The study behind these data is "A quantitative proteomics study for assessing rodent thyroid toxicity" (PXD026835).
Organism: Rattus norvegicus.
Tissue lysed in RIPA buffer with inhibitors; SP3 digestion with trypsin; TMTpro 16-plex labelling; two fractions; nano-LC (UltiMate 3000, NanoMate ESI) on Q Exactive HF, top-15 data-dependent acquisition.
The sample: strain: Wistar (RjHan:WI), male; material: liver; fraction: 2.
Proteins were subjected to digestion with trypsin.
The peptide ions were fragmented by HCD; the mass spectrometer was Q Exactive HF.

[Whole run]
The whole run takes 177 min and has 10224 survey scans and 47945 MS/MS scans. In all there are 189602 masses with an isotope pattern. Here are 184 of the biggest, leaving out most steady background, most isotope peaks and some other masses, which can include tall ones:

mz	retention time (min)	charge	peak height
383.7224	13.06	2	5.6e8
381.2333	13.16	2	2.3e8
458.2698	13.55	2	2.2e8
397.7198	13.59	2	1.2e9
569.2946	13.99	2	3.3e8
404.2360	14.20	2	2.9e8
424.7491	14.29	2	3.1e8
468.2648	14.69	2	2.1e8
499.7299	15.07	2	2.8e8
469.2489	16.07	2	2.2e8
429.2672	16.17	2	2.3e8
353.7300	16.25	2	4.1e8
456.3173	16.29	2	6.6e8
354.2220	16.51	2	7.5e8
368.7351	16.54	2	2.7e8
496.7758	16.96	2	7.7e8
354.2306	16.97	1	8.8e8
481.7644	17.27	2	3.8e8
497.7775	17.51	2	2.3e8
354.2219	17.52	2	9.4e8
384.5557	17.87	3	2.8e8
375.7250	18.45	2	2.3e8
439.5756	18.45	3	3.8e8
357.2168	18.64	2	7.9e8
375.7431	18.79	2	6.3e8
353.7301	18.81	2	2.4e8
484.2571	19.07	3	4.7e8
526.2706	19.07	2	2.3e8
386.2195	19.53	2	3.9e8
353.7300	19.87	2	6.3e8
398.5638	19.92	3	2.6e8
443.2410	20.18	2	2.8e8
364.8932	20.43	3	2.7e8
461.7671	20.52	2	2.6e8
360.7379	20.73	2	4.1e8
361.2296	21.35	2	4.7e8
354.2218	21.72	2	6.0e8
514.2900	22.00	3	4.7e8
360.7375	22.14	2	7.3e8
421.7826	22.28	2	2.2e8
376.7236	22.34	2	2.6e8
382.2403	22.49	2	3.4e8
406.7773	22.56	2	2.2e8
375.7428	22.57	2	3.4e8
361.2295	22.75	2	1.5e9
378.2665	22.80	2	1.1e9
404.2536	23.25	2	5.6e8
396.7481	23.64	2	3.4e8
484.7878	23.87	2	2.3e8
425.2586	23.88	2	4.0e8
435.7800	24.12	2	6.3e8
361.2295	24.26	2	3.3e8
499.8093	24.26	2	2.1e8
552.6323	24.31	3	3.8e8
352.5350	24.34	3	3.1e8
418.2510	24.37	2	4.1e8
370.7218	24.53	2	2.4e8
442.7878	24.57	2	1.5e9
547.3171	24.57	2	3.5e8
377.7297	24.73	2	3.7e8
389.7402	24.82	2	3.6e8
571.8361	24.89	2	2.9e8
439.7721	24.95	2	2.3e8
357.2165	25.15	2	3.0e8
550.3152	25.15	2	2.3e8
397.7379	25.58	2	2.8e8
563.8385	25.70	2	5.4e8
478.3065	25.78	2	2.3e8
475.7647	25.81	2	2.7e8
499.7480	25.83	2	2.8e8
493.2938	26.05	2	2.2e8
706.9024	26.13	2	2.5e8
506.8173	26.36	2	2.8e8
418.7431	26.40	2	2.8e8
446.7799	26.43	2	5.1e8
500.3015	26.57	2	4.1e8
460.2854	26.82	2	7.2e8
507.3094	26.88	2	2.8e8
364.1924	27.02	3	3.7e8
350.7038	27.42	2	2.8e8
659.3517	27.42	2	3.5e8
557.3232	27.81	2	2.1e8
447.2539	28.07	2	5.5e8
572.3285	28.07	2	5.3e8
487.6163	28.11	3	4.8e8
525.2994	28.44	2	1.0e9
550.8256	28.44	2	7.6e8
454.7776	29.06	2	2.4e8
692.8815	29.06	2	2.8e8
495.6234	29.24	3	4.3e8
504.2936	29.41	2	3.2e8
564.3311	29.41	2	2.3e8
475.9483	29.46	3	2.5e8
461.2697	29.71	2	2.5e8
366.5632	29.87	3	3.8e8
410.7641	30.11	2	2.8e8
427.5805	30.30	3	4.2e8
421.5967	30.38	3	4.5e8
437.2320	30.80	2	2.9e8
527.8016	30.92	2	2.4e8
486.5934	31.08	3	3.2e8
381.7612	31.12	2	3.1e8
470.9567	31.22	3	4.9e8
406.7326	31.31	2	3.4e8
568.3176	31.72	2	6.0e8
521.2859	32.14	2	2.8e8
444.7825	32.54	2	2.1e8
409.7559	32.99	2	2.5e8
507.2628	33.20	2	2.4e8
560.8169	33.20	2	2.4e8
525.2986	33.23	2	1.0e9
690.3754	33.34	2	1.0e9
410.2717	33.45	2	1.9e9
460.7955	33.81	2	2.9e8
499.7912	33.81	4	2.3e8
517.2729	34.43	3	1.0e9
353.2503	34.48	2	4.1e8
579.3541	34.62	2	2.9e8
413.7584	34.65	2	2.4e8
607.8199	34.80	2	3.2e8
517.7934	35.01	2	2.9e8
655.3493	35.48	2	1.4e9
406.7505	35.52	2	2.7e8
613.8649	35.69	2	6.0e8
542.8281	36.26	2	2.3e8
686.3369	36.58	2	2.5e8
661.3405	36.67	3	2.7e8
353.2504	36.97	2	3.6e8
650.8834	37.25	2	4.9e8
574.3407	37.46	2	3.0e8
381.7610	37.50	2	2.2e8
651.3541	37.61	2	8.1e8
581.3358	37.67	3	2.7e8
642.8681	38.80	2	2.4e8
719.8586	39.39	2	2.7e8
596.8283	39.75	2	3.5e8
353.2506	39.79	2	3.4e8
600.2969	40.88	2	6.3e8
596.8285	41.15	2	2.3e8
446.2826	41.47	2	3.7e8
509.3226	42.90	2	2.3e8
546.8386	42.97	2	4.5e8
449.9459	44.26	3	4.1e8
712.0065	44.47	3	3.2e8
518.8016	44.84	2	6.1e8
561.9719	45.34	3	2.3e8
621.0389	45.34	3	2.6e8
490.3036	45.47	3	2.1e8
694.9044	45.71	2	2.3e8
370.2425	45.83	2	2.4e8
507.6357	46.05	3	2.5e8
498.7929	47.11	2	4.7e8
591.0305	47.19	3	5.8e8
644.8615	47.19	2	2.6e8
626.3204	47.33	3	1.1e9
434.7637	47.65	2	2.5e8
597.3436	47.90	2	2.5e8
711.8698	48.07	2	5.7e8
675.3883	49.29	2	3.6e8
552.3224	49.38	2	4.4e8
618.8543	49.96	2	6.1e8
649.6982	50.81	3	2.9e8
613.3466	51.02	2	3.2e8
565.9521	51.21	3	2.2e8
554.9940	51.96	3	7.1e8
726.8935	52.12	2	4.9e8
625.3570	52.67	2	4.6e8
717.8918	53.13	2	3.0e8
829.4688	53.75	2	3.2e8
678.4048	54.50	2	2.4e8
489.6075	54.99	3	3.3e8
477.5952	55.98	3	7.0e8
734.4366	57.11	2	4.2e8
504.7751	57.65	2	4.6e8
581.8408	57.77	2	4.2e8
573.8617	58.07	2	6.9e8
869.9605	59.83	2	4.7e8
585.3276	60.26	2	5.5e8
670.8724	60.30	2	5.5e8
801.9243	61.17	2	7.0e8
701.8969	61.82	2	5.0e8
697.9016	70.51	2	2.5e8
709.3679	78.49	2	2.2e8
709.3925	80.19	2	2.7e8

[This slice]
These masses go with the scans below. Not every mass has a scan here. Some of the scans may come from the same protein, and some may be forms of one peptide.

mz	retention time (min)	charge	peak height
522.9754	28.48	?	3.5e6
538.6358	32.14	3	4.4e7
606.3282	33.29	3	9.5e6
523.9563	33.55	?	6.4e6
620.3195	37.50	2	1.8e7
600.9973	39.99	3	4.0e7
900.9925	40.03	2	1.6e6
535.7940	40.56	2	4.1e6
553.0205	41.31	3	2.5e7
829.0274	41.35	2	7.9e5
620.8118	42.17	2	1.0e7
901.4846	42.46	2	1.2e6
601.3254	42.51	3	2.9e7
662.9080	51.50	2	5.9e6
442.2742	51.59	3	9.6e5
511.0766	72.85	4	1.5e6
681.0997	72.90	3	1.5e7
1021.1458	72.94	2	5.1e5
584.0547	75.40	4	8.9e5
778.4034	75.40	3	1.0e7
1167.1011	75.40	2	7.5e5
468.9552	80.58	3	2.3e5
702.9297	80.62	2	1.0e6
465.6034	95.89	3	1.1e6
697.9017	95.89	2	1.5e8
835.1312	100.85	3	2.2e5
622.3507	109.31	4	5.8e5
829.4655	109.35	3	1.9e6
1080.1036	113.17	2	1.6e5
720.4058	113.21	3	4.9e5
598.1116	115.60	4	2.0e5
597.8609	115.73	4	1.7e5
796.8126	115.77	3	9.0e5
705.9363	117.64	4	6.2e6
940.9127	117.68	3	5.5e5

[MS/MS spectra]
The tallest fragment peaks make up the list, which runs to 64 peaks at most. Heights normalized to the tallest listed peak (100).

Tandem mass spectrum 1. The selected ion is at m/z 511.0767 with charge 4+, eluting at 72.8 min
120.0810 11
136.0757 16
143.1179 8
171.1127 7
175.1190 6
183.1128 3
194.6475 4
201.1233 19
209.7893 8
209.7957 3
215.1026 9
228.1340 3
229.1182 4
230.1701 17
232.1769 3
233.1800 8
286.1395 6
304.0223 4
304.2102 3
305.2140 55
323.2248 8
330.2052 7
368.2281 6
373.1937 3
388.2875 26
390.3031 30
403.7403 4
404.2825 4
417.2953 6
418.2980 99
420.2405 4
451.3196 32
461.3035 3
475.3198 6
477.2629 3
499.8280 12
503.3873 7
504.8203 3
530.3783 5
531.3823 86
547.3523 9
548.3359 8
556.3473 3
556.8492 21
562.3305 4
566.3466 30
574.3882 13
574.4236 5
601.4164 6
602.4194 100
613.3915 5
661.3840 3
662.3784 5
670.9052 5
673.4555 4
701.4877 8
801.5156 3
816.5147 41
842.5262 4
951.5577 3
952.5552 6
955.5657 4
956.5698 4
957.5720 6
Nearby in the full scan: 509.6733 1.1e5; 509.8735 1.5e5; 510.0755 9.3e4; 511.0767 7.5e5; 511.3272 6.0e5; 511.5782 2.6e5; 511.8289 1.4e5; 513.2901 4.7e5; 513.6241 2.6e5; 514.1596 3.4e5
Suggested sequence: (tmtpro)-IIAVDINK(tmtpro)DK(tmtpro)
Probability correct: 0.98
Ion assignments: 602.4194 (b3); 418.2980 (b1); 531.3823 (b2); 305.2140 (cleaved tag); 816.5147 (b5); 451.3196 (y1); 566.3466 (y2); 390.3031 (a1); 556.8492 (y4++); 201.1233 (DI-CO internal); 499.8280 (y3++); 215.1026 (VD internal); 547.3523 (NK(tmtpro) internal); 143.1179 (AV-CO internal); 548.3359 (y2-H2O); 701.4877 (b4); 171.1127 (AV internal); 503.3873 (a2); 286.1395 (AVD internal); 613.3915 (y5++); 662.3784 (NK(tmtpro)D internal); 574.4236 (a3); 670.9052 (y6++); 229.1182 (DI internal); 228.1340 (IN internal)

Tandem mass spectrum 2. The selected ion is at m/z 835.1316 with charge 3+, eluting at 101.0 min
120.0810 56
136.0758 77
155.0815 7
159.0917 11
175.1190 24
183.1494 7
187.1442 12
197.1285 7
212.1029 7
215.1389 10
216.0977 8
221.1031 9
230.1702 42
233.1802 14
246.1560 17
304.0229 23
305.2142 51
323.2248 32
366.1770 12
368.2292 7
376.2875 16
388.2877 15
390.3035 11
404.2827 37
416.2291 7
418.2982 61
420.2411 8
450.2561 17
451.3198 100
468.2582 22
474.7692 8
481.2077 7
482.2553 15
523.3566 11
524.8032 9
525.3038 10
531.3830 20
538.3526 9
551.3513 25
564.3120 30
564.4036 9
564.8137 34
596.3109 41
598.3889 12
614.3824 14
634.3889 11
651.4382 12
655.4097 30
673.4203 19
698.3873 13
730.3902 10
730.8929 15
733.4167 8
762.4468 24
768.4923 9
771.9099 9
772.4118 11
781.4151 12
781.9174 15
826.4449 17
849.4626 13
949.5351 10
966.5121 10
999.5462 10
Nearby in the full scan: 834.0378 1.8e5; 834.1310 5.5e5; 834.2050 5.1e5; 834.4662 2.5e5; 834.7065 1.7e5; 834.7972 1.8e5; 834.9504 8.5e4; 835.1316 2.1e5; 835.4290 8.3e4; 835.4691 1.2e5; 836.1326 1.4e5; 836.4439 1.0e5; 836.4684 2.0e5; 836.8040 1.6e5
Suggested sequence: (tmtpro)-VFM(ox)QHIDVLENSLGFK(tmtpro) at M+2
Probability correct: 0.99
Ion assignments: 451.3198 (y1); 120.0810 (immonium F); 305.2142 (cleaved tag); 596.3109 (b7++); 404.2827 (b1); 655.4097 (y3); 551.3513 (b2); 762.4468 (b4-CH4SO); 826.4449 (b4); 376.2875 (a1); 482.2553 (b5++); 698.3873 (b3); 598.3889 (y2); 366.1770 (HID internal); 634.3889 (b3-CH4SO); 523.3566 (a2); 768.4923 (y4)

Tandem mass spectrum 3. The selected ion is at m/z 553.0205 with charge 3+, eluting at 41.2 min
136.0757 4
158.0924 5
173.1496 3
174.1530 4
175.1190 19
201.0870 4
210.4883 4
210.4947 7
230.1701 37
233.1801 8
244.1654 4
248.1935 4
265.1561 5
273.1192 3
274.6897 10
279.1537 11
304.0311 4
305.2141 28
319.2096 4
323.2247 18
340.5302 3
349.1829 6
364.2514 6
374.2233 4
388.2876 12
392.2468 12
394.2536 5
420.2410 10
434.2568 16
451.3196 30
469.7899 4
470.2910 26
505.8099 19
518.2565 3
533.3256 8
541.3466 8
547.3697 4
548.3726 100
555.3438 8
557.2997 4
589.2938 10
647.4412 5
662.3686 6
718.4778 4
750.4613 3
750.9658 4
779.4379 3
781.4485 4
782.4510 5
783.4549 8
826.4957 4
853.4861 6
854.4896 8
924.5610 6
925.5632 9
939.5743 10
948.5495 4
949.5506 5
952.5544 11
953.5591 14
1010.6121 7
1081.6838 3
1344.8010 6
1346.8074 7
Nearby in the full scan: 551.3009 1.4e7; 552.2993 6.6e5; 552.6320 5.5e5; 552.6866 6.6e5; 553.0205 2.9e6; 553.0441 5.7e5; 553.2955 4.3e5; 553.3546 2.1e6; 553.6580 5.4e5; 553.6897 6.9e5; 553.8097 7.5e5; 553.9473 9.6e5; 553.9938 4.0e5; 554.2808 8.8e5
Suggested sequence: (tmtpro)-SK(tmtpro)DAVPK(tmtpro)
Probability correct: 0.99
Ion assignments: 548.3726 (y2); 451.3196 (y1); 305.2141 (cleaved tag); 470.2910 (b3++); 505.8099 (b4++); 392.2468 (b1); 939.5743 (b3); 274.6897 (y2++); 555.3438 (b5++); 1010.6121 (b4); 364.2514 (a1); 647.4412 (y3); 718.4778 (y4)

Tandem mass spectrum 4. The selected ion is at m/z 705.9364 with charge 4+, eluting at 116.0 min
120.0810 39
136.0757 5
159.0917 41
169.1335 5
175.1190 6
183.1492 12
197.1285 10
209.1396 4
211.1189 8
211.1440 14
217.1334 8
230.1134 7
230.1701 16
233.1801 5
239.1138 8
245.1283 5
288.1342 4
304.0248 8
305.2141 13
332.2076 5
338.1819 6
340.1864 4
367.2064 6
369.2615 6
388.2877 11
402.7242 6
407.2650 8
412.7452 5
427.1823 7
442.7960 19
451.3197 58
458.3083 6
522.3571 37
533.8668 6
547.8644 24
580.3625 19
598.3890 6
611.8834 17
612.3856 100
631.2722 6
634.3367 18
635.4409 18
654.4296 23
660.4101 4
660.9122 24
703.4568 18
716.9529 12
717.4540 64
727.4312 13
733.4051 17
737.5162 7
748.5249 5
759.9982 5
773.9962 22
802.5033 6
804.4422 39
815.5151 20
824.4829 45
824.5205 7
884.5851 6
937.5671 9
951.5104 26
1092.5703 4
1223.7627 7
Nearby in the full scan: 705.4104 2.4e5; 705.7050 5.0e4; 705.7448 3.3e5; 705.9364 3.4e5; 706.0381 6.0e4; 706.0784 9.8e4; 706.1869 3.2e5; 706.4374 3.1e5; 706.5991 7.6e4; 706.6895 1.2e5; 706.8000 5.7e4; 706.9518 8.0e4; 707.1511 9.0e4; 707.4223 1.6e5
Suggested sequence: (tmtpro)-K(tmtpro)FPLEPLITHVLPFEK(tmtpro)
Probability correct: 0.99
Ion assignments: 612.3856 (b5++); 717.4540 (b7++); 451.3197 (y1); 824.4829 (y4); 120.0810 (immonium F); 547.8644 (b4++); 660.9122 (b6++); 773.9962 (b8++); 815.5151 (b9-H2O++); 442.7960 (b2++); 580.3625 (y2); 211.1440 (PL internal); 727.4312 (y3); 305.2141 (cleaved tag); 183.1492 (PL-CO internal); 937.5671 (y5); 239.1138 (TH internal); 211.1189 (TH-CO internal); 217.1334 (FP-CO internal); 824.5205 (b9++); 1223.7627 (b5); 737.5162 (b1); 369.2615 (b1++); 884.5851 (b2); 338.1819 (THV internal); 245.1283 (FP internal); 412.7452 (y4++); 340.1864 (PLE internal)

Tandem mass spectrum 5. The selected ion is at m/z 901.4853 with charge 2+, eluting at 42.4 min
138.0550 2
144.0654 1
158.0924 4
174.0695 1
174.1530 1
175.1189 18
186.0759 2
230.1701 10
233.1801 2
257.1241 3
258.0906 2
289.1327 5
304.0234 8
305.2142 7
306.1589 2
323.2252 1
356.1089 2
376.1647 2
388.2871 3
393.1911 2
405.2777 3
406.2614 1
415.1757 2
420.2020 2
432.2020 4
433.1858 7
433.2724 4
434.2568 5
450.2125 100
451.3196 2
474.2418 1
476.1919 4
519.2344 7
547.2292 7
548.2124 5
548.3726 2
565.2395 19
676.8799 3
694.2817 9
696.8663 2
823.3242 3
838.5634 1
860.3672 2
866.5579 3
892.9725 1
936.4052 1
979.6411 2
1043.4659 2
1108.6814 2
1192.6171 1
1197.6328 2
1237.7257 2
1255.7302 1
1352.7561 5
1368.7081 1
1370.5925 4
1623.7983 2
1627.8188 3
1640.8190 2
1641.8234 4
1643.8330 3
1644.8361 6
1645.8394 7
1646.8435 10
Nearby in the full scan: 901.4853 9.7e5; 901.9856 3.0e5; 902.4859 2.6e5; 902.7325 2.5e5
Suggested sequence: (tmtpro)-EK(tmtpro)IEEN(deam)GSMR
Probability correct: 0.99
Ion assignments: 450.2125 (y4); 565.2395 (y5); 175.1189 (y1); 694.2817 (y6); 547.2292 (y5-H2O); 305.2142 (cleaved tag); 433.1858 (y4-NH3); 1352.7561 (b6); 434.2568 (b1); 548.2124 (y5-NH3); 289.1327 (y2-NH3); 432.2020 (y4-H2O); 158.0924 (y1-NH3); 866.5579 (b2); 676.8799 (b6++); 823.3242 (y7); 979.6411 (b3); 306.1589 (y2); 1237.7257 (b5); 376.1647 (y3-NH3); 1108.6814 (b4); 393.1911 (y3); 892.9725 (parent-NH3++); 936.4052 (y8); 406.2614 (a1); 838.5634 (a2); 1368.7081 (y9)

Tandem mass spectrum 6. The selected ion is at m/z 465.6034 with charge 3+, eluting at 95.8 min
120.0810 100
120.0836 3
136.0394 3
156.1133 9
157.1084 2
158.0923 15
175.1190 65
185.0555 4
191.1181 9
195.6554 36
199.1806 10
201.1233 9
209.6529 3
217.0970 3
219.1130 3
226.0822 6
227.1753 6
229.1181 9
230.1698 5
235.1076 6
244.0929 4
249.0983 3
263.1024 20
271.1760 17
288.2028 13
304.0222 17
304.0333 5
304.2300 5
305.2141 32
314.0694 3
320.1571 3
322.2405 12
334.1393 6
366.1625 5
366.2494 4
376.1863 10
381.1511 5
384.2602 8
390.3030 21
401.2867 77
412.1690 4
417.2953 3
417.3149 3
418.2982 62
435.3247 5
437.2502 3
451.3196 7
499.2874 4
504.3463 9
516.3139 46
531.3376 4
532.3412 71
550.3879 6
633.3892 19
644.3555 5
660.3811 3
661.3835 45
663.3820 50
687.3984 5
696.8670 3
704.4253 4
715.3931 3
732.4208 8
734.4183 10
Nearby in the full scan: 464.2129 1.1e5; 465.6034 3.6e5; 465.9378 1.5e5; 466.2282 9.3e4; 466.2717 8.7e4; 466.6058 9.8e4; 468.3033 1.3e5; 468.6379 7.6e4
Suggested sequence: (tmtpro)-INEAFDLLR
Probability correct: 0.99
Ion assignments: 120.0810 (immonium F); 401.2867 (y3); 532.3412 (b2); 175.1190 (y1); 418.2982 (b1); 663.3820 (y5); 516.3139 (y4); 661.3835 (b3); 305.2141 (cleaved tag); 390.3030 (a1); 263.1024 (FD internal); 633.3892 (a3); 271.1760 (y2-NH3); 158.0923 (y1-NH3); 288.2028 (y2); 199.1806 (LL-CO internal); 376.1863 (FDL internal); 734.4183 (y6); 504.3463 (a2); 191.1181 (AF-CO internal); 201.1233 (DL-CO internal); 229.1181 (DL internal); 384.2602 (y3-NH3); 732.4208 (b4); 227.1753 (LL internal); 226.0822 (NE-H2O internal); 235.1076 (FD-CO internal); 334.1393 (AFD internal); 644.3555 (b3-NH3); 704.4253 (a4); 499.2874 (y4-NH3); 244.0929 (NE internal); 219.1130 (AF internal); 715.3931 (b4-NH3); 157.1084 (y1-H2O)

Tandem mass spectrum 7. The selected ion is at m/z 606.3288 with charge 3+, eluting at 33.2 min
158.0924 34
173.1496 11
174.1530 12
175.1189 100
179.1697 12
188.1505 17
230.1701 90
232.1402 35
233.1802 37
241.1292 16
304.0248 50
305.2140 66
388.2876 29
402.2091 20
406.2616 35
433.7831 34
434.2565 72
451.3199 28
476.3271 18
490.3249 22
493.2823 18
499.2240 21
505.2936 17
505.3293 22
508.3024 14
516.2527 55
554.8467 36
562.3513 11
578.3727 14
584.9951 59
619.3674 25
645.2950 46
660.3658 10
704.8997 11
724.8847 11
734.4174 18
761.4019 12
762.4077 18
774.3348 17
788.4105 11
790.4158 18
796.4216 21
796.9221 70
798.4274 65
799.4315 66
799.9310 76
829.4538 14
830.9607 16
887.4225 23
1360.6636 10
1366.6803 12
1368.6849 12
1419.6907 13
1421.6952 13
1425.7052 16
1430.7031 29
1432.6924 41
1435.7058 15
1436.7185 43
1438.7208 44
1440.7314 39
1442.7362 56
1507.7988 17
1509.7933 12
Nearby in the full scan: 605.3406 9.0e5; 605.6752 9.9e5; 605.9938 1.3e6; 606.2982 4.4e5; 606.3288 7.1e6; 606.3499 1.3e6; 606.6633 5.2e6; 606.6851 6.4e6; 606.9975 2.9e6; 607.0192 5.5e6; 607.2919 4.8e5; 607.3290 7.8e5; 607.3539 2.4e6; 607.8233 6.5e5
Suggested sequence: (tmtpro)-EK(tmtpro)IEENGSM(ox)R
Probability correct: 0.99
Ion assignments: 175.1189 (y1); 434.2565 (b1); 305.2140 (cleaved tag); 584.9951 (parent-CH4SO+++); 516.2527 (y5-CH4SO); 645.2950 (y6-CH4SO); 554.8467 (b4++); 406.2616 (a1); 433.7831 (b2++); 158.0924 (y1-NH3); 619.3674 (b5++); 887.4225 (y8-CH4SO); 490.3249 (b3++); 402.2091 (y4-CH4SO); 774.3348 (y7-CH4SO); 704.8997 (b7++)

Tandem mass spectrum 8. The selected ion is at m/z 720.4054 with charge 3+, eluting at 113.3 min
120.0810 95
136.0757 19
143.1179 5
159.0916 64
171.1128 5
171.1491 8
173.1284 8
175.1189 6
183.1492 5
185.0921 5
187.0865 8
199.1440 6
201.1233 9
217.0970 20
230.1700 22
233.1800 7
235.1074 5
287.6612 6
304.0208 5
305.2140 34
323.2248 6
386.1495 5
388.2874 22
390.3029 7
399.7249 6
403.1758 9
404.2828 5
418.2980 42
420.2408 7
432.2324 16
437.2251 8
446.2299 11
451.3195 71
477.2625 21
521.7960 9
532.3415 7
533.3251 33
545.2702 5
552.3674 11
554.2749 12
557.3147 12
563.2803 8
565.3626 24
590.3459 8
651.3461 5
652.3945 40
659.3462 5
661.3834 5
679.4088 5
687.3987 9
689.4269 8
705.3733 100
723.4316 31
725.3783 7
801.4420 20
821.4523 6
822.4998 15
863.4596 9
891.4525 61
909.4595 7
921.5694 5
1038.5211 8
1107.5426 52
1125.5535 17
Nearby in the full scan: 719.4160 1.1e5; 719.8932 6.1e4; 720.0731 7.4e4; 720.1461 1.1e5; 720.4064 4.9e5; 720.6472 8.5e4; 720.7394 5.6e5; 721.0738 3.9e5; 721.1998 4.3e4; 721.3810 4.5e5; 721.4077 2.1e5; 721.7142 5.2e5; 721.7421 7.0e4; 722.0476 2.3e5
Suggested sequence: (tmtpro)-LN(deam)GDWFSIVVASNK(tmtpro)
Probability correct: 0.98
Ion assignments: 705.3733 (b4); 120.0810 (immonium F); 451.3195 (y1); 159.0916 (immonium W); 891.4525 (b5); 1107.5426 (b7-H2O); 418.2980 (b1); 652.3945 (y3); 305.2140 (cleaved tag); 533.3251 (b2); 723.4316 (y4); 565.3626 (y2); 217.0970 (FS-H2O internal); 1125.5535 (b7); 822.4998 (y5); 201.1233 (SI internal); 863.4596 (a5); 590.3459 (b3); 173.1284 (SI-CO internal); 1038.5211 (b6); 171.1491 (VV-CO internal); 390.3029 (a1); 199.1440 (VV internal); 143.1179 (VA-CO internal); 235.1074 (FS internal); 921.5694 (y6); 171.1128 (VA internal)

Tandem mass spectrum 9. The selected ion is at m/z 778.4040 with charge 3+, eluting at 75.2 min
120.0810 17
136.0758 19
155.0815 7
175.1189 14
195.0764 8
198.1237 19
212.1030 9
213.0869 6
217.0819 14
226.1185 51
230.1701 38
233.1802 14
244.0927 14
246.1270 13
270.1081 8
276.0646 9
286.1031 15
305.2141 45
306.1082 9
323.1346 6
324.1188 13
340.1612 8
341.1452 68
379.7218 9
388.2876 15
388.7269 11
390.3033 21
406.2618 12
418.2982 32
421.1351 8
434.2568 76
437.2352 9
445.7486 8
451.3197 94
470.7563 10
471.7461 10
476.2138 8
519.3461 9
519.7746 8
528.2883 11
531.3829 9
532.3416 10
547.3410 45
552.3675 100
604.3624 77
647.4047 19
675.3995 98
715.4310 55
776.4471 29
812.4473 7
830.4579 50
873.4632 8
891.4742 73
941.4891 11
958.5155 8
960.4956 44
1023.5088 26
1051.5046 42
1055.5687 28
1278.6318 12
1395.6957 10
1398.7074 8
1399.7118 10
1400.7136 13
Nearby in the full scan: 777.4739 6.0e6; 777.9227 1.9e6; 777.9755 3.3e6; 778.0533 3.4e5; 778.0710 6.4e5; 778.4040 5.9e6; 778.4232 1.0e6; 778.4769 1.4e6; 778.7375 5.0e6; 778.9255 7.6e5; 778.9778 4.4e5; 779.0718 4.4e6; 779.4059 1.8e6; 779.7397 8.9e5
Suggested sequence: (tmtpro)-ELGATDC(cam)INPQDYTK(tmtpro)
Probability correct: 0.99
Ion assignments: 552.3675 (y2); 675.3995 (b4); 451.3197 (y1); 604.3624 (b3); 434.2568 (b1); 891.4742 (b6); 341.1452 (PQD internal); 715.4310 (y3); 226.1185 (PQ internal); 830.4579 (y4); 305.2141 (cleaved tag); 547.3410 (b2); 1051.5046 (b7); 776.4471 (b5); 1055.5687 (y6); 1023.5088 (a7); 647.4047 (a4); 136.0758 (immonium Y); 198.1237 (PQ-CO internal); 244.0927 (QD internal); 217.0819 (TD internal); 1278.6318 (b9); 406.2618 (a1); 941.4891 (y5-NH3); 528.2883 (y6++); 470.7563 (y5-H2O++); 212.1030 (NP internal); 519.3461 (a2); 276.0646 (DC(cam) internal); 958.5155 (y5); 340.1612 (NPQ internal); 873.4632 (b6-H2O); 519.7746 (y6-NH3++); 812.4473 (y4-H2O)

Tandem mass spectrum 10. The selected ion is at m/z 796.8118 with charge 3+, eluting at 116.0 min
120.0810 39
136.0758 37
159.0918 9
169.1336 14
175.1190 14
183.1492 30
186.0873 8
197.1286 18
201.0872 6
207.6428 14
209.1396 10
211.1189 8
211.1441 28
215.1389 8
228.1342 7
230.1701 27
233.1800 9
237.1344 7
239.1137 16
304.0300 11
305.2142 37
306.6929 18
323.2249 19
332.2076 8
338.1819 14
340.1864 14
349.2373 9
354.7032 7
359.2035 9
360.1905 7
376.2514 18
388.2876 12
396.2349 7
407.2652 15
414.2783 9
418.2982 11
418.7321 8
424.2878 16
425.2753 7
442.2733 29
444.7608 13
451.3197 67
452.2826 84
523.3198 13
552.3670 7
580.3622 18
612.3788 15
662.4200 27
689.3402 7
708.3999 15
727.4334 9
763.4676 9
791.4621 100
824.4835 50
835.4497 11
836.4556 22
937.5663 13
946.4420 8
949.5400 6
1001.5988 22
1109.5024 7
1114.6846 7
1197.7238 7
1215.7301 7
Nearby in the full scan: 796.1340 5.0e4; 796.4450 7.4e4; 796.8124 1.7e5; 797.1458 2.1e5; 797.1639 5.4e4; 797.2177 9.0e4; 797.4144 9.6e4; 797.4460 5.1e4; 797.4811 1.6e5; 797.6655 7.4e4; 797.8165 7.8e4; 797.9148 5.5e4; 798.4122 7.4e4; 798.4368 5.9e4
Relative to scan 4, the neutral mass is about 432.30 Da lighter. Shared peaks include scan 4's y1, y2, y3, y4 and y5. Shifted by that mass: that scan's b2 to 452.2826 (b1 here), b5 to 791.4621 (b4 here).
Suggested sequence: (tmtpro)-FPLEPLITHVLPFEK(tmtpro)
Probability correct: 0.99
Ion assignments: 791.4621 (b4); 452.2826 (b1); 451.3197 (y1); 824.4835 (y4); 120.0810 (immonium F); 305.2142 (cleaved tag); 183.1492 (PL-CO internal); 211.1441 (PL internal); 662.4200 (b3); 1001.5988 (b6); 580.3622 (y2); 197.1286 (IT-H2O internal); 239.1137 (TH internal); 424.2878 (a1); 340.1864 (PLE internal); 338.1819 (THV internal); 937.5663 (y5); 209.1396 (HV-CO internal); 727.4334 (y3); 763.4676 (a4); 215.1389 (IT internal); 211.1189 (TH-CO internal); 1197.7238 (b8-H2O); 1215.7301 (b8); 237.1344 (HV internal); 425.2753 (PLIT internal); 1114.6846 (b7)

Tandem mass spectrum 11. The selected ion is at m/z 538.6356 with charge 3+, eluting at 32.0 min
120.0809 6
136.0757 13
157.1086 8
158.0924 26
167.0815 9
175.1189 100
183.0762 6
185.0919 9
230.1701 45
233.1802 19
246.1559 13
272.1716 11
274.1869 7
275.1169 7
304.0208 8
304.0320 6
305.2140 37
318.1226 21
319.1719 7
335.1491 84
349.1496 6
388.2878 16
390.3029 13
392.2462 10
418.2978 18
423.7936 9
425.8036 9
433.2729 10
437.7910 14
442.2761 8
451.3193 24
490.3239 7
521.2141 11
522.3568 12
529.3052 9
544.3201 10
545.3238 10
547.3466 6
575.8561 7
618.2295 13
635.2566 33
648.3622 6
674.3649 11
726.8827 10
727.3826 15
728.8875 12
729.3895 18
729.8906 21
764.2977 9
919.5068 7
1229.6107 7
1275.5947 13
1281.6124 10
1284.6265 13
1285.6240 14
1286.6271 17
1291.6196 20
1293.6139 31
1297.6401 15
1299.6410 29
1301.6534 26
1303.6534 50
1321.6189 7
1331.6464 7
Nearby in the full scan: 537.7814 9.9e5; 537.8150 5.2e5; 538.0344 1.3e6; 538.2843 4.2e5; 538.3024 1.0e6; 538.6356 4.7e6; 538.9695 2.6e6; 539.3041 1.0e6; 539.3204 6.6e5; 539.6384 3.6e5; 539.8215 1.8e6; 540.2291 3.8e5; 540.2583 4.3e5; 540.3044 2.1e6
Suggested sequence: (tmtpro)-IK(tmtpro)ENGEC(cam)R
Probability correct: 0.99
Ion assignments: 175.1189 (y1); 335.1491 (y2); 305.2140 (cleaved tag); 635.2566 (y5); 158.0924 (y1-NH3); 318.1226 (y2-NH3); 418.2978 (b1); 390.3029 (a1); 618.2295 (y5-NH3); 521.2141 (y4); 425.8036 (b2++); 764.2977 (y6); 157.1086 (y1-H2O); 575.8561 (b5++); 490.3239 (b3++); 547.3466 (b4++)

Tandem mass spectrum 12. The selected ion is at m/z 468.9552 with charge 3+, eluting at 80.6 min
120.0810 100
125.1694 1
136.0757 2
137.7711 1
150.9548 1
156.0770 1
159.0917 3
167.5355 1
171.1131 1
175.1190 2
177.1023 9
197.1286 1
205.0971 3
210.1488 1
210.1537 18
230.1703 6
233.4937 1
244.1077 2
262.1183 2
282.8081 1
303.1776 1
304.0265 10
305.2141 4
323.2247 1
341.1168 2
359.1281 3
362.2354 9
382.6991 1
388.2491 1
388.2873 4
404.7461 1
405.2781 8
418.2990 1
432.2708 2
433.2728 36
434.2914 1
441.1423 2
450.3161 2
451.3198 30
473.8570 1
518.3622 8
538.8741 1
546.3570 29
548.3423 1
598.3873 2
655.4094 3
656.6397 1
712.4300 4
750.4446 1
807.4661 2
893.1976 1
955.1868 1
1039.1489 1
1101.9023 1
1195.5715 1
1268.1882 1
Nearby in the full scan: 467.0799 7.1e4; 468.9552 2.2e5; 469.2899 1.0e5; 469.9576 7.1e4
Suggested sequence: (tmtpro)-GAIFGGFK(tmtpro)
Probability correct: 0.99
Ion assignments: 120.0810 (immonium F); 433.2728 (b2); 451.3198 (y1); 546.3570 (b3); 177.1023 (FG-CO internal); 362.2354 (b1); 518.3622 (a3); 405.2781 (a2); 305.2141 (cleaved tag); 712.4300 (y4); 205.0971 (FG internal); 655.4094 (y3); 262.1183 (FGG internal); 598.3873 (y2); 807.4661 (b6); 750.4446 (b5); 434.2914 (y1-NH3)

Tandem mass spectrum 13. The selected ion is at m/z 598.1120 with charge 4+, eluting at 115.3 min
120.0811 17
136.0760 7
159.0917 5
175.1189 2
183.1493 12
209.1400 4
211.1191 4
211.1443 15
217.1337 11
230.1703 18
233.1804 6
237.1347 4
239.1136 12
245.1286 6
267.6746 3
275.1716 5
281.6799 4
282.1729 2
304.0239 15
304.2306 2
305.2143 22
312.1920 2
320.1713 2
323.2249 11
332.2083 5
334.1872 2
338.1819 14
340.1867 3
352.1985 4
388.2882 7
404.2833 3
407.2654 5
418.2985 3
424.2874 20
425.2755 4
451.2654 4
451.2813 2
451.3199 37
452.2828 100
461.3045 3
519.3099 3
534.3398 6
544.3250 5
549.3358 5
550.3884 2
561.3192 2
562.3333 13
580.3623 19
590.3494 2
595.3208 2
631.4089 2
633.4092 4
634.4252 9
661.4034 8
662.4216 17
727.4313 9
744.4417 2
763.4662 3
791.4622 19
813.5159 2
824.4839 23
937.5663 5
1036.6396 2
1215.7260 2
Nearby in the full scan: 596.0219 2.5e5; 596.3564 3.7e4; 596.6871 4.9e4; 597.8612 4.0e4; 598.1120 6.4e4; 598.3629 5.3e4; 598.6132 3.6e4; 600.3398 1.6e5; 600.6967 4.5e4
Suggested sequence: (tmtpro)-FPLEPLITHVLPFEK(tmtpro) at M+1
Probability correct: 0.99
Ion assignments: 452.2828 (b1); 451.3199 (y1); 824.4839 (y4); 305.2143 (cleaved tag); 424.2874 (a1); 791.4622 (b4); 580.3623 (y2); 120.0811 (immonium F); 662.4216 (b3); 211.1443 (PL internal); 338.1819 (THV internal); 562.3333 (PLITH internal); 183.1493 (PL-CO internal); 239.1136 (TH internal); 217.1337 (PF-CO internal); 634.4252 (a3); 727.4313 (y3); 661.4034 (PLITHV internal); 245.1286 (PF internal); 937.5663 (y5); 549.3358 (b2); 209.1400 (HV-CO internal); 237.1347 (HV internal); 352.1985 (ITH internal); 451.2654 (ITHV internal); 281.6799 (y2-H2O++); 211.1191 (TH-CO internal); 425.2755 (PLIT internal); 340.1867 (PLE internal); 763.4662 (a4); 1036.6396 (y6); 282.1729 (y2-NH3++); 1215.7260 (b8); 320.1713 (THV-H2O internal); 334.1872 (ITH-H2O internal)

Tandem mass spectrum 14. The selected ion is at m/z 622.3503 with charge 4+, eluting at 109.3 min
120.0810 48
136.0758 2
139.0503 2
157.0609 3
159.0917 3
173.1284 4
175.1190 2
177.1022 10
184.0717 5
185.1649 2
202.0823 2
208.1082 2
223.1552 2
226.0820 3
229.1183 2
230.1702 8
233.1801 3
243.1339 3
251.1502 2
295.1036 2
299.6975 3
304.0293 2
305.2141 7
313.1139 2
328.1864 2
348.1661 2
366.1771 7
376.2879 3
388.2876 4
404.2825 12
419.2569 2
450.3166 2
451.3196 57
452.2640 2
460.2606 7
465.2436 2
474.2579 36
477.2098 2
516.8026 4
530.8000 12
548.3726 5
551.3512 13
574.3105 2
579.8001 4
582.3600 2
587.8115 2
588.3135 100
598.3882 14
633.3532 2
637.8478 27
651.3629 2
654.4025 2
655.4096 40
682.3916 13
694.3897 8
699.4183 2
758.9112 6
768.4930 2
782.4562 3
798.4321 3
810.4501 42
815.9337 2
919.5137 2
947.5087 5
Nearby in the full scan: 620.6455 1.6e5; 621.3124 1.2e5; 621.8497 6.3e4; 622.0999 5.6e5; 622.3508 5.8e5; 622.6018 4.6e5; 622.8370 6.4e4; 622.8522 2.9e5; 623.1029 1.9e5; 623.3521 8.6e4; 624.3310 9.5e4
Suggested sequence: (tmtpro)-VFMQHIDVLENSLGFK(tmtpro) at M+1
Probability correct: 0.99
Ion assignments: 588.3135 (b7++); 451.3196 (y1); 120.0810 (immonium F); 810.4501 (b4); 655.4096 (y3); 474.2579 (b5++); 637.8478 (b8++); 598.3882 (y2); 551.3512 (b2); 682.3916 (b3); 530.8000 (b6++); 404.2825 (b1); 694.3897 (b9++); 305.2141 (cleaved tag); 366.1771 (HID internal); 758.9112 (b10++); 947.5087 (b5); 184.0717 (NS-H2O internal); 579.8001 (b7-NH3++); 782.4562 (a4); 243.1339 (LE internal); 376.2879 (a1); 299.6975 (y2++); 328.1864 (IDV internal); 419.2569 (y5-H2O++); 768.4930 (y4); 465.2436 (HIDV internal); 202.0823 (NS internal); 229.1183 (ID internal); 654.4025 (a3); 815.9337 (b11++); 223.1552 (HI-CO internal); 251.1502 (HI internal); 919.5137 (a5)

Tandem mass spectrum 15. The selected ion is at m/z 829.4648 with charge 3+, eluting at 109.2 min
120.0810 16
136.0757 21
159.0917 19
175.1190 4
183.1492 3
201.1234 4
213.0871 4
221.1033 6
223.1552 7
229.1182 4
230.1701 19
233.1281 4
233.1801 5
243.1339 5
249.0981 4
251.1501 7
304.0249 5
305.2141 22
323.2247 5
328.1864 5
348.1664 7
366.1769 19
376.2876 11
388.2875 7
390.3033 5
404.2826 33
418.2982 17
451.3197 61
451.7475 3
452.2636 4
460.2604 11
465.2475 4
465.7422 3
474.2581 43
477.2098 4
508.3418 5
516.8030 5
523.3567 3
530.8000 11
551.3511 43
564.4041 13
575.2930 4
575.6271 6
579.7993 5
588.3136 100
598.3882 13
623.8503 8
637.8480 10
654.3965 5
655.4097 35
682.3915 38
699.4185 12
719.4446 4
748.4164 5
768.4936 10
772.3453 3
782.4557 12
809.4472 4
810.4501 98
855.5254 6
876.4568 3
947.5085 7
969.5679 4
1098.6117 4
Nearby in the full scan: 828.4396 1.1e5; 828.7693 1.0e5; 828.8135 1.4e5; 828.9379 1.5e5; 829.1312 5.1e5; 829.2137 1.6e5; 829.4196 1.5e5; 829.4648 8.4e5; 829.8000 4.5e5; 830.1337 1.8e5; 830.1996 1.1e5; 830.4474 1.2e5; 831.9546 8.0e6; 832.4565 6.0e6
Suggested sequence: (tmtpro)-VFMQHIDVLENSLGFK(tmtpro) at M+1
Probability correct: 0.99
Ion assignments: 588.3136 (b7++); 810.4501 (b4); 451.3197 (y1); 474.2581 (b5++); 551.3511 (b2); 682.3915 (b3); 655.4097 (y3); 404.2826 (b1); 305.2141 (cleaved tag); 366.1769 (HID internal); 120.0810 (immonium F); 598.3882 (y2); 782.4557 (a4); 530.8000 (b6++); 376.2876 (a1); 637.8480 (b8++); 768.4936 (y4); 251.1501 (HI internal); 947.5085 (b5); 223.1552 (HI-CO internal); 855.5254 (y5); 579.7993 (b7-NH3++); 243.1339 (LE internal); 654.3965 (a3); 328.1864 (IDV internal); 969.5679 (y6); 465.2475 (HIDV internal); 201.1234 (SL internal); 1098.6117 (y7); 229.1182 (ID internal); 465.7422 (b5-NH3++); 523.3567 (a2)

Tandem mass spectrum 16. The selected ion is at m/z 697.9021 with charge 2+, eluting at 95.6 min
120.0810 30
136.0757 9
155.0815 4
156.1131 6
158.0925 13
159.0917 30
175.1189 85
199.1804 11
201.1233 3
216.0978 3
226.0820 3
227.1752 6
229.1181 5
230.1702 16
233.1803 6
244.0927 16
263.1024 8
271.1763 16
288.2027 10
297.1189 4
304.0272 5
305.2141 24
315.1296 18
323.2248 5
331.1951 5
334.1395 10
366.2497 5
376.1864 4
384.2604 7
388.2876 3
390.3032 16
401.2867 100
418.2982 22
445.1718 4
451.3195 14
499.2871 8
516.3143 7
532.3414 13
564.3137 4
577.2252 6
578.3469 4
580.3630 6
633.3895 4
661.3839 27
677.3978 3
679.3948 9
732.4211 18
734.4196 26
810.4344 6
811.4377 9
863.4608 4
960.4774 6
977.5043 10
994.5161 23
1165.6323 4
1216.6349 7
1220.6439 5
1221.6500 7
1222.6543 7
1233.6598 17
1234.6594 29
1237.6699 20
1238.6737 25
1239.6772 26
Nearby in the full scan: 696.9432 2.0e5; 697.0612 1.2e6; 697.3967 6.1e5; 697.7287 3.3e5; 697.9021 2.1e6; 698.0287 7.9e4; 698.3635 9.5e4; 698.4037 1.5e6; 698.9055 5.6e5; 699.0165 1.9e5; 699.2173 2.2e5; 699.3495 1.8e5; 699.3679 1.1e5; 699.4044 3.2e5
The same neutral mass as scan 6, in a different charge state and at about the same time. The peaks in common include that scan's b2, b3, b4, y1, y2, y3, y4 and y6.
Suggested sequence: (tmtpro)-INEAFDLLR
Probability correct: 0.99
Ion assignments: 401.2867 (y3); 175.1189 (y1); 120.0810 (immonium F); 661.3839 (b3); 734.4196 (y6); 305.2141 (cleaved tag); 994.5161 (b6); 418.2982 (b1); 732.4211 (b4); 315.1296 (NEA internal); 244.0927 (NE internal); 271.1763 (y2-NH3); 390.3032 (a1); 158.0925 (y1-NH3); 532.3414 (b2); 199.1804 (LL-CO internal); 288.2027 (y2); 977.5043 (y8); 334.1395 (AFD internal); 499.2871 (y4-NH3); 263.1024 (FD internal); 384.2604 (y3-NH3); 516.3143 (y4); 227.1752 (LL internal); 960.4774 (y8-NH3); 229.1181 (DL internal); 863.4608 (y7); 633.3895 (a3); 297.1189 (NEA-H2O internal); 376.1864 (FDL internal); 201.1233 (DL-CO internal); 216.0978 (NE-CO internal); 226.0820 (NE-H2O internal)

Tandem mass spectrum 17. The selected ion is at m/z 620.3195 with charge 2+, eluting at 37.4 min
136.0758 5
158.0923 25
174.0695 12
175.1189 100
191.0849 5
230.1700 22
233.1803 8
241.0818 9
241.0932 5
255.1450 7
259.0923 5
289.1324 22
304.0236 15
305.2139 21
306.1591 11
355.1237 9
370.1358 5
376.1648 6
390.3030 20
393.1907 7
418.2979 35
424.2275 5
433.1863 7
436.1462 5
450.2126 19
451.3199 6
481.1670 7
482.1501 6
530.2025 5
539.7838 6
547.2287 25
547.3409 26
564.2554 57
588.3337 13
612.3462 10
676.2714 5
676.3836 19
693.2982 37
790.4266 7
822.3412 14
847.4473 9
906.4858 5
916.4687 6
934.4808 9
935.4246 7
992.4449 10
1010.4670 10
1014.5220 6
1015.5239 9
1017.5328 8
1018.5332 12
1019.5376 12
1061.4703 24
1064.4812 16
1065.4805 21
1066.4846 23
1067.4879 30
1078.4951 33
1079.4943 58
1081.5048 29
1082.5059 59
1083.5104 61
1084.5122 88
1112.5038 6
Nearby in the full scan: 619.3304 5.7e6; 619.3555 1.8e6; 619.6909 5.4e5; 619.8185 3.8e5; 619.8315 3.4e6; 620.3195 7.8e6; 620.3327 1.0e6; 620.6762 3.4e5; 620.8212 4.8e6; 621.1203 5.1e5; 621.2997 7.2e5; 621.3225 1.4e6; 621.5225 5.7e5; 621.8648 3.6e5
Relative to scan 5, the neutral mass is about 562.33 Da lighter. Recurring here: that scan's y1, y2, y3 and y4. Shifted by that mass: that scan's b6 to 790.4266 (b4 here).
Suggested sequence: (tmtpro)-IEENGSMR
Probability correct: 0.99
Ion assignments: 175.1189 (y1); 564.2554 (y5); 693.2982 (y6); 418.2979 (b1); 547.3409 (b2); 158.0923 (y1-NH3); 547.2287 (y5-NH3); 289.1324 (y2-NH3); 305.2139 (cleaved tag); 390.3030 (a1); 676.3836 (b3); 450.2126 (y4); 822.3412 (y7); 306.1591 (y2); 847.4473 (b5); 934.4808 (b6); 790.4266 (b4); 393.1907 (y3); 433.1863 (y4-NH3); 376.1648 (y3-NH3); 916.4687 (b6-H2O); 676.2714 (y6-NH3); 906.4858 (a6)

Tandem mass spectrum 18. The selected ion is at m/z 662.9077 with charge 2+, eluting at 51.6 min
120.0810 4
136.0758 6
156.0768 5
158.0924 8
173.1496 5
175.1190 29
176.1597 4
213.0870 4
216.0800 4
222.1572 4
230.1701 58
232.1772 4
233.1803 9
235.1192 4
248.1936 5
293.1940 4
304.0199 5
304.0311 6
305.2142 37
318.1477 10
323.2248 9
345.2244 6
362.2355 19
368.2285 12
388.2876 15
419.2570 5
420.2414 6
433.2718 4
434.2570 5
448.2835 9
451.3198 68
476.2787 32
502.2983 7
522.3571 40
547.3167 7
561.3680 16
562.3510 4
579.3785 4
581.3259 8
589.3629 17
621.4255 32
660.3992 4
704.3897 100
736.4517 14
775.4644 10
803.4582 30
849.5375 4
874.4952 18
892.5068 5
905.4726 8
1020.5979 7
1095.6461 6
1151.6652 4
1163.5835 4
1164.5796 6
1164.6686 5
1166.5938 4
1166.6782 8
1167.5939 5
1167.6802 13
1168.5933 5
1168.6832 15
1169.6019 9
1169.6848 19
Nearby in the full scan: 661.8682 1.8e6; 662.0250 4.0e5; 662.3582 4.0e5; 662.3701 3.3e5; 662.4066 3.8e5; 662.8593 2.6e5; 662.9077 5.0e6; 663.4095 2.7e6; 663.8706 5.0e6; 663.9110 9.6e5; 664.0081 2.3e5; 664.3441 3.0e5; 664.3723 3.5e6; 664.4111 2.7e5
Suggested sequence: (tmtpro)-GNLDVAK(tmtpro)
Probability correct: 0.99
Ion assignments: 704.3897 (b4); 451.3198 (y1); 522.3571 (y2); 305.2142 (cleaved tag); 476.2787 (b2); 621.4255 (y3); 803.4582 (b5); 362.2355 (b1); 874.4952 (b6); 589.3629 (b3); 561.3680 (a3); 736.4517 (y4); 775.4644 (a5); 448.2835 (a2); 849.5375 (y5)

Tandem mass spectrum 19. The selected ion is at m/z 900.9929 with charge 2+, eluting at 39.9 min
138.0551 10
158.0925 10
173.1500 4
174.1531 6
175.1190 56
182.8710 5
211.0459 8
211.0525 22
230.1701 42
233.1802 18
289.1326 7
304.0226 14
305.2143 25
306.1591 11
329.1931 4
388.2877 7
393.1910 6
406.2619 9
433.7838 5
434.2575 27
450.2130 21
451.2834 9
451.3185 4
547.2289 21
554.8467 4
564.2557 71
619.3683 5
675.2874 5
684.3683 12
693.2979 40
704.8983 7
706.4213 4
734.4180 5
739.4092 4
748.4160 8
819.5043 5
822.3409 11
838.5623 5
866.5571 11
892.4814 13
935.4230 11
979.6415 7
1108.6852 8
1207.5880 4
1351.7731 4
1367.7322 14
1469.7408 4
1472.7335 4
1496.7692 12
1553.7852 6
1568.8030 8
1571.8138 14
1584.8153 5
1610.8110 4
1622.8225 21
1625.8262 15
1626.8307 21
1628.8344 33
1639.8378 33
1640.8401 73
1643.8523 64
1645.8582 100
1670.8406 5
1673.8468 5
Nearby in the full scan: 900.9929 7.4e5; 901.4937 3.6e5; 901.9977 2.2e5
Compared with scan 5, this peptide measures about 0.98 Da lighter. Shared peaks include that scan's b1, b2, b3, b4, y1, y2, y3 and y4. Moved by the same mass: that scan's b6 to 1351.7731, y5 to 564.2557, y6 to 693.2979, y7 to 822.3409, y8 to 935.4230.
Suggested sequence: (tmtpro)-EK(tmtpro)IEENGSMR
Probability correct: 0.99
Ion assignments: 564.2557 (y5); 175.1190 (y1); 693.2979 (y6); 434.2575 (b1); 305.2143 (cleaved tag); 547.2289 (y5-NH3); 450.2130 (y4); 1367.7322 (y9); 892.4814 (parent-NH3++); 684.3683 (y9++); 935.4230 (y8); 822.3409 (y7); 306.1591 (y2); 866.5571 (b2); 158.0925 (y1-NH3); 406.2619 (a1); 1108.6852 (b4); 748.4160 (b8++); 289.1326 (y2-NH3); 979.6415 (b3); 704.8983 (b7++); 393.1910 (y3); 675.2874 (y6-H2O); 838.5623 (a2); 619.3683 (b5++); 739.4092 (b8-H2O++); 1351.7731 (b6)

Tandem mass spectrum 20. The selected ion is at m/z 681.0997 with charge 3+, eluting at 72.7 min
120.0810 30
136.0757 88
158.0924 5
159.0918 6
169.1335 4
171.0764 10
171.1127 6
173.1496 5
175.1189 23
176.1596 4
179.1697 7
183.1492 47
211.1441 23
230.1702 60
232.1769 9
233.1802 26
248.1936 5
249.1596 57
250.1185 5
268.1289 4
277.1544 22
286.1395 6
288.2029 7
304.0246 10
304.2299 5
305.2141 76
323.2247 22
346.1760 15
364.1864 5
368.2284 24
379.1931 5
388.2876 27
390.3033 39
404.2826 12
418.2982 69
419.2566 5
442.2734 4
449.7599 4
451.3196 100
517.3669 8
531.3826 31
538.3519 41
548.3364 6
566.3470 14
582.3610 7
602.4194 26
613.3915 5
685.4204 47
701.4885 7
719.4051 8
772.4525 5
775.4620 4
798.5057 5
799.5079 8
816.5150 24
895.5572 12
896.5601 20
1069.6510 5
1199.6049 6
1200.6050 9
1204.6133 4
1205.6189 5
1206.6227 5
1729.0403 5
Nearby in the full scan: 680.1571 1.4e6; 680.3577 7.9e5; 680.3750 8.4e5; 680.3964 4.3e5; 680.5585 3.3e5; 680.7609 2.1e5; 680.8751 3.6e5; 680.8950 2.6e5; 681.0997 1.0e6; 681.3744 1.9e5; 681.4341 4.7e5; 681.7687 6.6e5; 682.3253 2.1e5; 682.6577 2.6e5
The same neutral mass as scan 1, in a different charge state and at about the same time. Recurring here: scan 1's b1, b2, b3, b4, b5, y1, y2 and y5++.
Suggested sequence: (tmtpro)-IIAVDINK(tmtpro)DK(tmtpro)
Probability correct: 0.98
Ion assignments: 451.3196 (y1); 305.2141 (cleaved tag); 418.2982 (b1); 390.3033 (a1); 531.3826 (b2); 602.4194 (b3); 816.5150 (b5); 566.3470 (y2); 701.4885 (b4); 286.1395 (AVD internal); 548.3364 (y2-H2O); 798.5057 (b5-H2O); 613.3915 (y5++); 775.4620 (DINK(tmtpro) internal)

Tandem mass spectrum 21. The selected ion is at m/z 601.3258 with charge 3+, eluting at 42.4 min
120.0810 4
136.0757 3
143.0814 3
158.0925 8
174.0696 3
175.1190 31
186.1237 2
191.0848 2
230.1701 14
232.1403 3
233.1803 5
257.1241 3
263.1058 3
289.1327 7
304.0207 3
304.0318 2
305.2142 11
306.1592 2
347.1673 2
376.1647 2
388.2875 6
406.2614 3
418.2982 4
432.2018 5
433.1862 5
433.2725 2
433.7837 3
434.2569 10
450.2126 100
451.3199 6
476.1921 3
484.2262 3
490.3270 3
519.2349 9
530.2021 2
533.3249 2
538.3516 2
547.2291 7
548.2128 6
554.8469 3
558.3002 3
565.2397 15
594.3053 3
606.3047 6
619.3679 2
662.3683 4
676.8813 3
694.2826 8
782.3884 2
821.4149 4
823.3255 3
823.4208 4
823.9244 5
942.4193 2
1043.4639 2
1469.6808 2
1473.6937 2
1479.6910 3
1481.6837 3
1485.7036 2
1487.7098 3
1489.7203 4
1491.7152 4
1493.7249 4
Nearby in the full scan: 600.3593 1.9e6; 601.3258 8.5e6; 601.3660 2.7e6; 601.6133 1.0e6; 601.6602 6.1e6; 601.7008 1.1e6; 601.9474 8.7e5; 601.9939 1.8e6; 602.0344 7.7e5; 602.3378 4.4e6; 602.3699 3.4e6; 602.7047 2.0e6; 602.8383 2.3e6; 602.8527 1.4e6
The same neutral mass as scan 5, at another charge and at about the same time. Recurring here: scan 5's b1, b6++, y1, y2, y4, y5, y6 and y7.
Suggested sequence: (tmtpro)-EK(tmtpro)IEEN(deam)GSMR
Probability correct: 0.99
Ion assignments: 450.2126 (y4); 175.1190 (y1); 565.2397 (y5); 305.2142 (cleaved tag); 434.2569 (b1); 158.0925 (y1-NH3); 694.2826 (y6); 547.2291 (y5-H2O); 289.1327 (y2-NH3); 548.2128 (y5-NH3); 433.1862 (y4-NH3); 432.2018 (y4-H2O); 433.7837 (b2++); 554.8469 (b4++); 676.8813 (b6++); 823.3255 (y7); 490.3270 (b3++); 406.2614 (a1); 306.1592 (y2); 619.3679 (b5++); 376.1647 (y3-NH3)

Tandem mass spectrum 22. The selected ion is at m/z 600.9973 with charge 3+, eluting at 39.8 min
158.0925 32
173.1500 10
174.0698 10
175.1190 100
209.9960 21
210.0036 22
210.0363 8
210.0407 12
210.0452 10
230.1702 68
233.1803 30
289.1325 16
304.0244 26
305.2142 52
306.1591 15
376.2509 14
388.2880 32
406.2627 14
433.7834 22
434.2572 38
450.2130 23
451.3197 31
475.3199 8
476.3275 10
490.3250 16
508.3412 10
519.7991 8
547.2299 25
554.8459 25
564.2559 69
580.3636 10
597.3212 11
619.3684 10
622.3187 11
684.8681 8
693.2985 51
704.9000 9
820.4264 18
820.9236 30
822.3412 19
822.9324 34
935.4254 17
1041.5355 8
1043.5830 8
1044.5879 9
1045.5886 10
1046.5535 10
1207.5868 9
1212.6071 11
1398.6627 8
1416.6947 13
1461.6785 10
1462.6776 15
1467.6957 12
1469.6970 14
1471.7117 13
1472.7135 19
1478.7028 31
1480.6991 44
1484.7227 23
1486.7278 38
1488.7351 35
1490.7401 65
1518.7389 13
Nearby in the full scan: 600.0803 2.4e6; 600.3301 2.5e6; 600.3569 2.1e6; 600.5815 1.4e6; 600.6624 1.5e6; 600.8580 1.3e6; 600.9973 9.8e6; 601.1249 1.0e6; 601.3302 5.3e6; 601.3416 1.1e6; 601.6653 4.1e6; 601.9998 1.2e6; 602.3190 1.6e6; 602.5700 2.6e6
The same neutral mass as scan 19, in a different charge state and at about the same time. The peaks in common include scan 19's b7++, y1, y2, y4, y5, y6, y7 and y8.
Suggested sequence: (tmtpro)-EK(tmtpro)IEENGSMR
Probability correct: 0.99
Ion assignments: 175.1190 (y1); 564.2559 (y5); 305.2142 (cleaved tag); 693.2985 (y6); 434.2572 (b1); 158.0925 (y1-NH3); 547.2299 (y5-NH3); 554.8459 (b4++); 450.2130 (y4); 433.7834 (b2++); 822.3412 (y7); 935.4254 (y8); 490.3250 (b3++); 289.1325 (y2-NH3); 306.1591 (y2); 406.2627 (a1); 619.3684 (b5++); 704.9000 (b7++)

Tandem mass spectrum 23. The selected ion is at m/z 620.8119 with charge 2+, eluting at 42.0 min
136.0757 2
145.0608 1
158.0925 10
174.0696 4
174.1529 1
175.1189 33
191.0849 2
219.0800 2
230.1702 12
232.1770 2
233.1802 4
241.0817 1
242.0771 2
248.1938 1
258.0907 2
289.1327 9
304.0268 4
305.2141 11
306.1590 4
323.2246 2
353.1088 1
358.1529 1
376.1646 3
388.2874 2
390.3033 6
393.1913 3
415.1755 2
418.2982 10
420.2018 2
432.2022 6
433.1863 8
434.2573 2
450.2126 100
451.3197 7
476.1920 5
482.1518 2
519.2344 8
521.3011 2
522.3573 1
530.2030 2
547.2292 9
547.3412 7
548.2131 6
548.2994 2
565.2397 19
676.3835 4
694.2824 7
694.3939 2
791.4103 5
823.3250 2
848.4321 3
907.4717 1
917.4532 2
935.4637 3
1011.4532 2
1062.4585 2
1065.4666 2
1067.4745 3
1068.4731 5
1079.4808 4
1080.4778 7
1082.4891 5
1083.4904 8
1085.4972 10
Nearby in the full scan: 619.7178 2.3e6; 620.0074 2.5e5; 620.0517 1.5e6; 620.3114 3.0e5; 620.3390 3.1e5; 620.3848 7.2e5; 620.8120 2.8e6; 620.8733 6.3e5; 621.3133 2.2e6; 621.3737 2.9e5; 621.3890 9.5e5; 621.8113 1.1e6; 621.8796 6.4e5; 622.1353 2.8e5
Compared with scan 17, this peptide measures about 0.98 Da heavier. Recurring here: that scan's b1, b2, b3, y1, y2, y3 and y4. Moved by the same mass: that scan's b4 to 791.4103, b5 to 848.4321, b6 to 935.4637, y5 to 565.2397, y6 to 694.2824.
Suggested sequence: (tmtpro)-IEEN(deam)GSMR
Probability correct: 0.99
Ion assignments: 450.2126 (y4); 175.1189 (y1); 565.2397 (y5); 305.2141 (cleaved tag); 418.2982 (b1); 158.0925 (y1-NH3); 547.2292 (y5-H2O); 289.1327 (y2-NH3); 433.1863 (y4-NH3); 547.3412 (b2); 694.2824 (y6); 390.3033 (a1); 548.2131 (y5-NH3); 432.2022 (y4-H2O); 791.4103 (b4); 676.3835 (b3); 306.1590 (y2); 848.4321 (b5); 935.4637 (b6); 376.1646 (y3-NH3); 393.1913 (y3); 823.3250 (y7); 917.4532 (b6-H2O); 219.0800 (SM internal); 191.0849 (SM-CO internal); 907.4717 (a6); 145.0608 (GS internal)

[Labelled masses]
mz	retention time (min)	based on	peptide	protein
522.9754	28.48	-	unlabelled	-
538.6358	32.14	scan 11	(tmtpro)-IK(tmtpro)ENGEC(cam)R	Major urinary protein (P02761)
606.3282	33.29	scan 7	(tmtpro)-EK(tmtpro)IEENGSM(ox)R	Major urinary protein (P02761)
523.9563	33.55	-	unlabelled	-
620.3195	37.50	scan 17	(tmtpro)-IEENGSMR	Major urinary protein (P02761)
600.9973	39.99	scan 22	(tmtpro)-EK(tmtpro)IEENGSMR	Major urinary protein (P02761)
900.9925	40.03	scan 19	(tmtpro)-EK(tmtpro)IEENGSMR	Major urinary protein (P02761)
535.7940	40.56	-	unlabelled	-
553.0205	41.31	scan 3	(tmtpro)-SK(tmtpro)DAVPK(tmtpro)	Adh1
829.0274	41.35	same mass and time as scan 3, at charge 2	(tmtpro)-SK(tmtpro)DAVPK(tmtpro)	Adh1
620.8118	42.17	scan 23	(tmtpro)-IEEN(deam)GSMR	Major urinary protein (P02761)
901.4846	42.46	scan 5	(tmtpro)-EK(tmtpro)IEEN(deam)GSMR	Major urinary protein (P02761)
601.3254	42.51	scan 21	(tmtpro)-EK(tmtpro)IEEN(deam)GSMR	Major urinary protein (P02761)
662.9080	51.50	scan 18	(tmtpro)-GNLDVAK(tmtpro)	Major urinary protein (P02761)
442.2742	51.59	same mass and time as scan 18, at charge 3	(tmtpro)-GNLDVAK(tmtpro)	Major urinary protein (P02761)
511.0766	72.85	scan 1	(tmtpro)-IIAVDINK(tmtpro)DK(tmtpro)	Adh1
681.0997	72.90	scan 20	(tmtpro)-IIAVDINK(tmtpro)DK(tmtpro)	Adh1
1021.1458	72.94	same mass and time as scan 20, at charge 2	(tmtpro)-IIAVDINK(tmtpro)DK(tmtpro)	Adh1
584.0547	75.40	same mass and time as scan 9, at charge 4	(tmtpro)-ELGATDC(cam)INPQDYTK(tmtpro)	Adh1
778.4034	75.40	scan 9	(tmtpro)-ELGATDC(cam)INPQDYTK(tmtpro)	Adh1
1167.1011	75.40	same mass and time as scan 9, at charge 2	(tmtpro)-ELGATDC(cam)INPQDYTK(tmtpro)	Adh1
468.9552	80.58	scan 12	(tmtpro)-GAIFGGFK(tmtpro)	Adh1
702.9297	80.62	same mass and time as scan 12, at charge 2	(tmtpro)-GAIFGGFK(tmtpro)	Adh1
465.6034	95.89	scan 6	(tmtpro)-INEAFDLLR	Adh1
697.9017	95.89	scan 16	(tmtpro)-INEAFDLLR	Adh1
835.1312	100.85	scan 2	(tmtpro)-VFM(ox)QHIDVLENSLGFK(tmtpro) at M+2	Major urinary protein (P02761)
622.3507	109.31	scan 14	(tmtpro)-VFMQHIDVLENSLGFK(tmtpro) at M+1	Major urinary protein (P02761)
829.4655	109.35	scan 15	(tmtpro)-VFMQHIDVLENSLGFK(tmtpro) at M+1	Major urinary protein (P02761)
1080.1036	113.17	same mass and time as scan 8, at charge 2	(tmtpro)-LN(deam)GDWFSIVVASNK(tmtpro)	Major urinary protein (P02761)
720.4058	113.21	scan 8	(tmtpro)-LN(deam)GDWFSIVVASNK(tmtpro)	Major urinary protein (P02761)
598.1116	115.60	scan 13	(tmtpro)-FPLEPLITHVLPFEK(tmtpro) at M+1	Adh1
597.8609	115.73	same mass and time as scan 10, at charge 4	(tmtpro)-FPLEPLITHVLPFEK(tmtpro)	Adh1
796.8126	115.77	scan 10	(tmtpro)-FPLEPLITHVLPFEK(tmtpro)	Adh1
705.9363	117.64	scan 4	(tmtpro)-K(tmtpro)FPLEPLITHVLPFEK(tmtpro)	Adh1
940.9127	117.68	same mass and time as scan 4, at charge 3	(tmtpro)-K(tmtpro)FPLEPLITHVLPFEK(tmtpro)	Adh1

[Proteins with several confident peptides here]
- Scans 1, 3, 4, 6, 9, 10, 12, 13, 16 and 20: 7 peptides of Alcohol dehydrogenase 1 (Adh1, P06757). These scans cover residues 221-230, 236-250, 318-332 and 341-365 of its 376 residues.
- Scans 2, 5, 7, 8, 11, 14, 15, 17, 18, 19, 21, 22 and 23: 6 peptides of Major urinary protein (P02761). These scans cover residues 27-47, 49-74 and 77-84 of its 181 residues.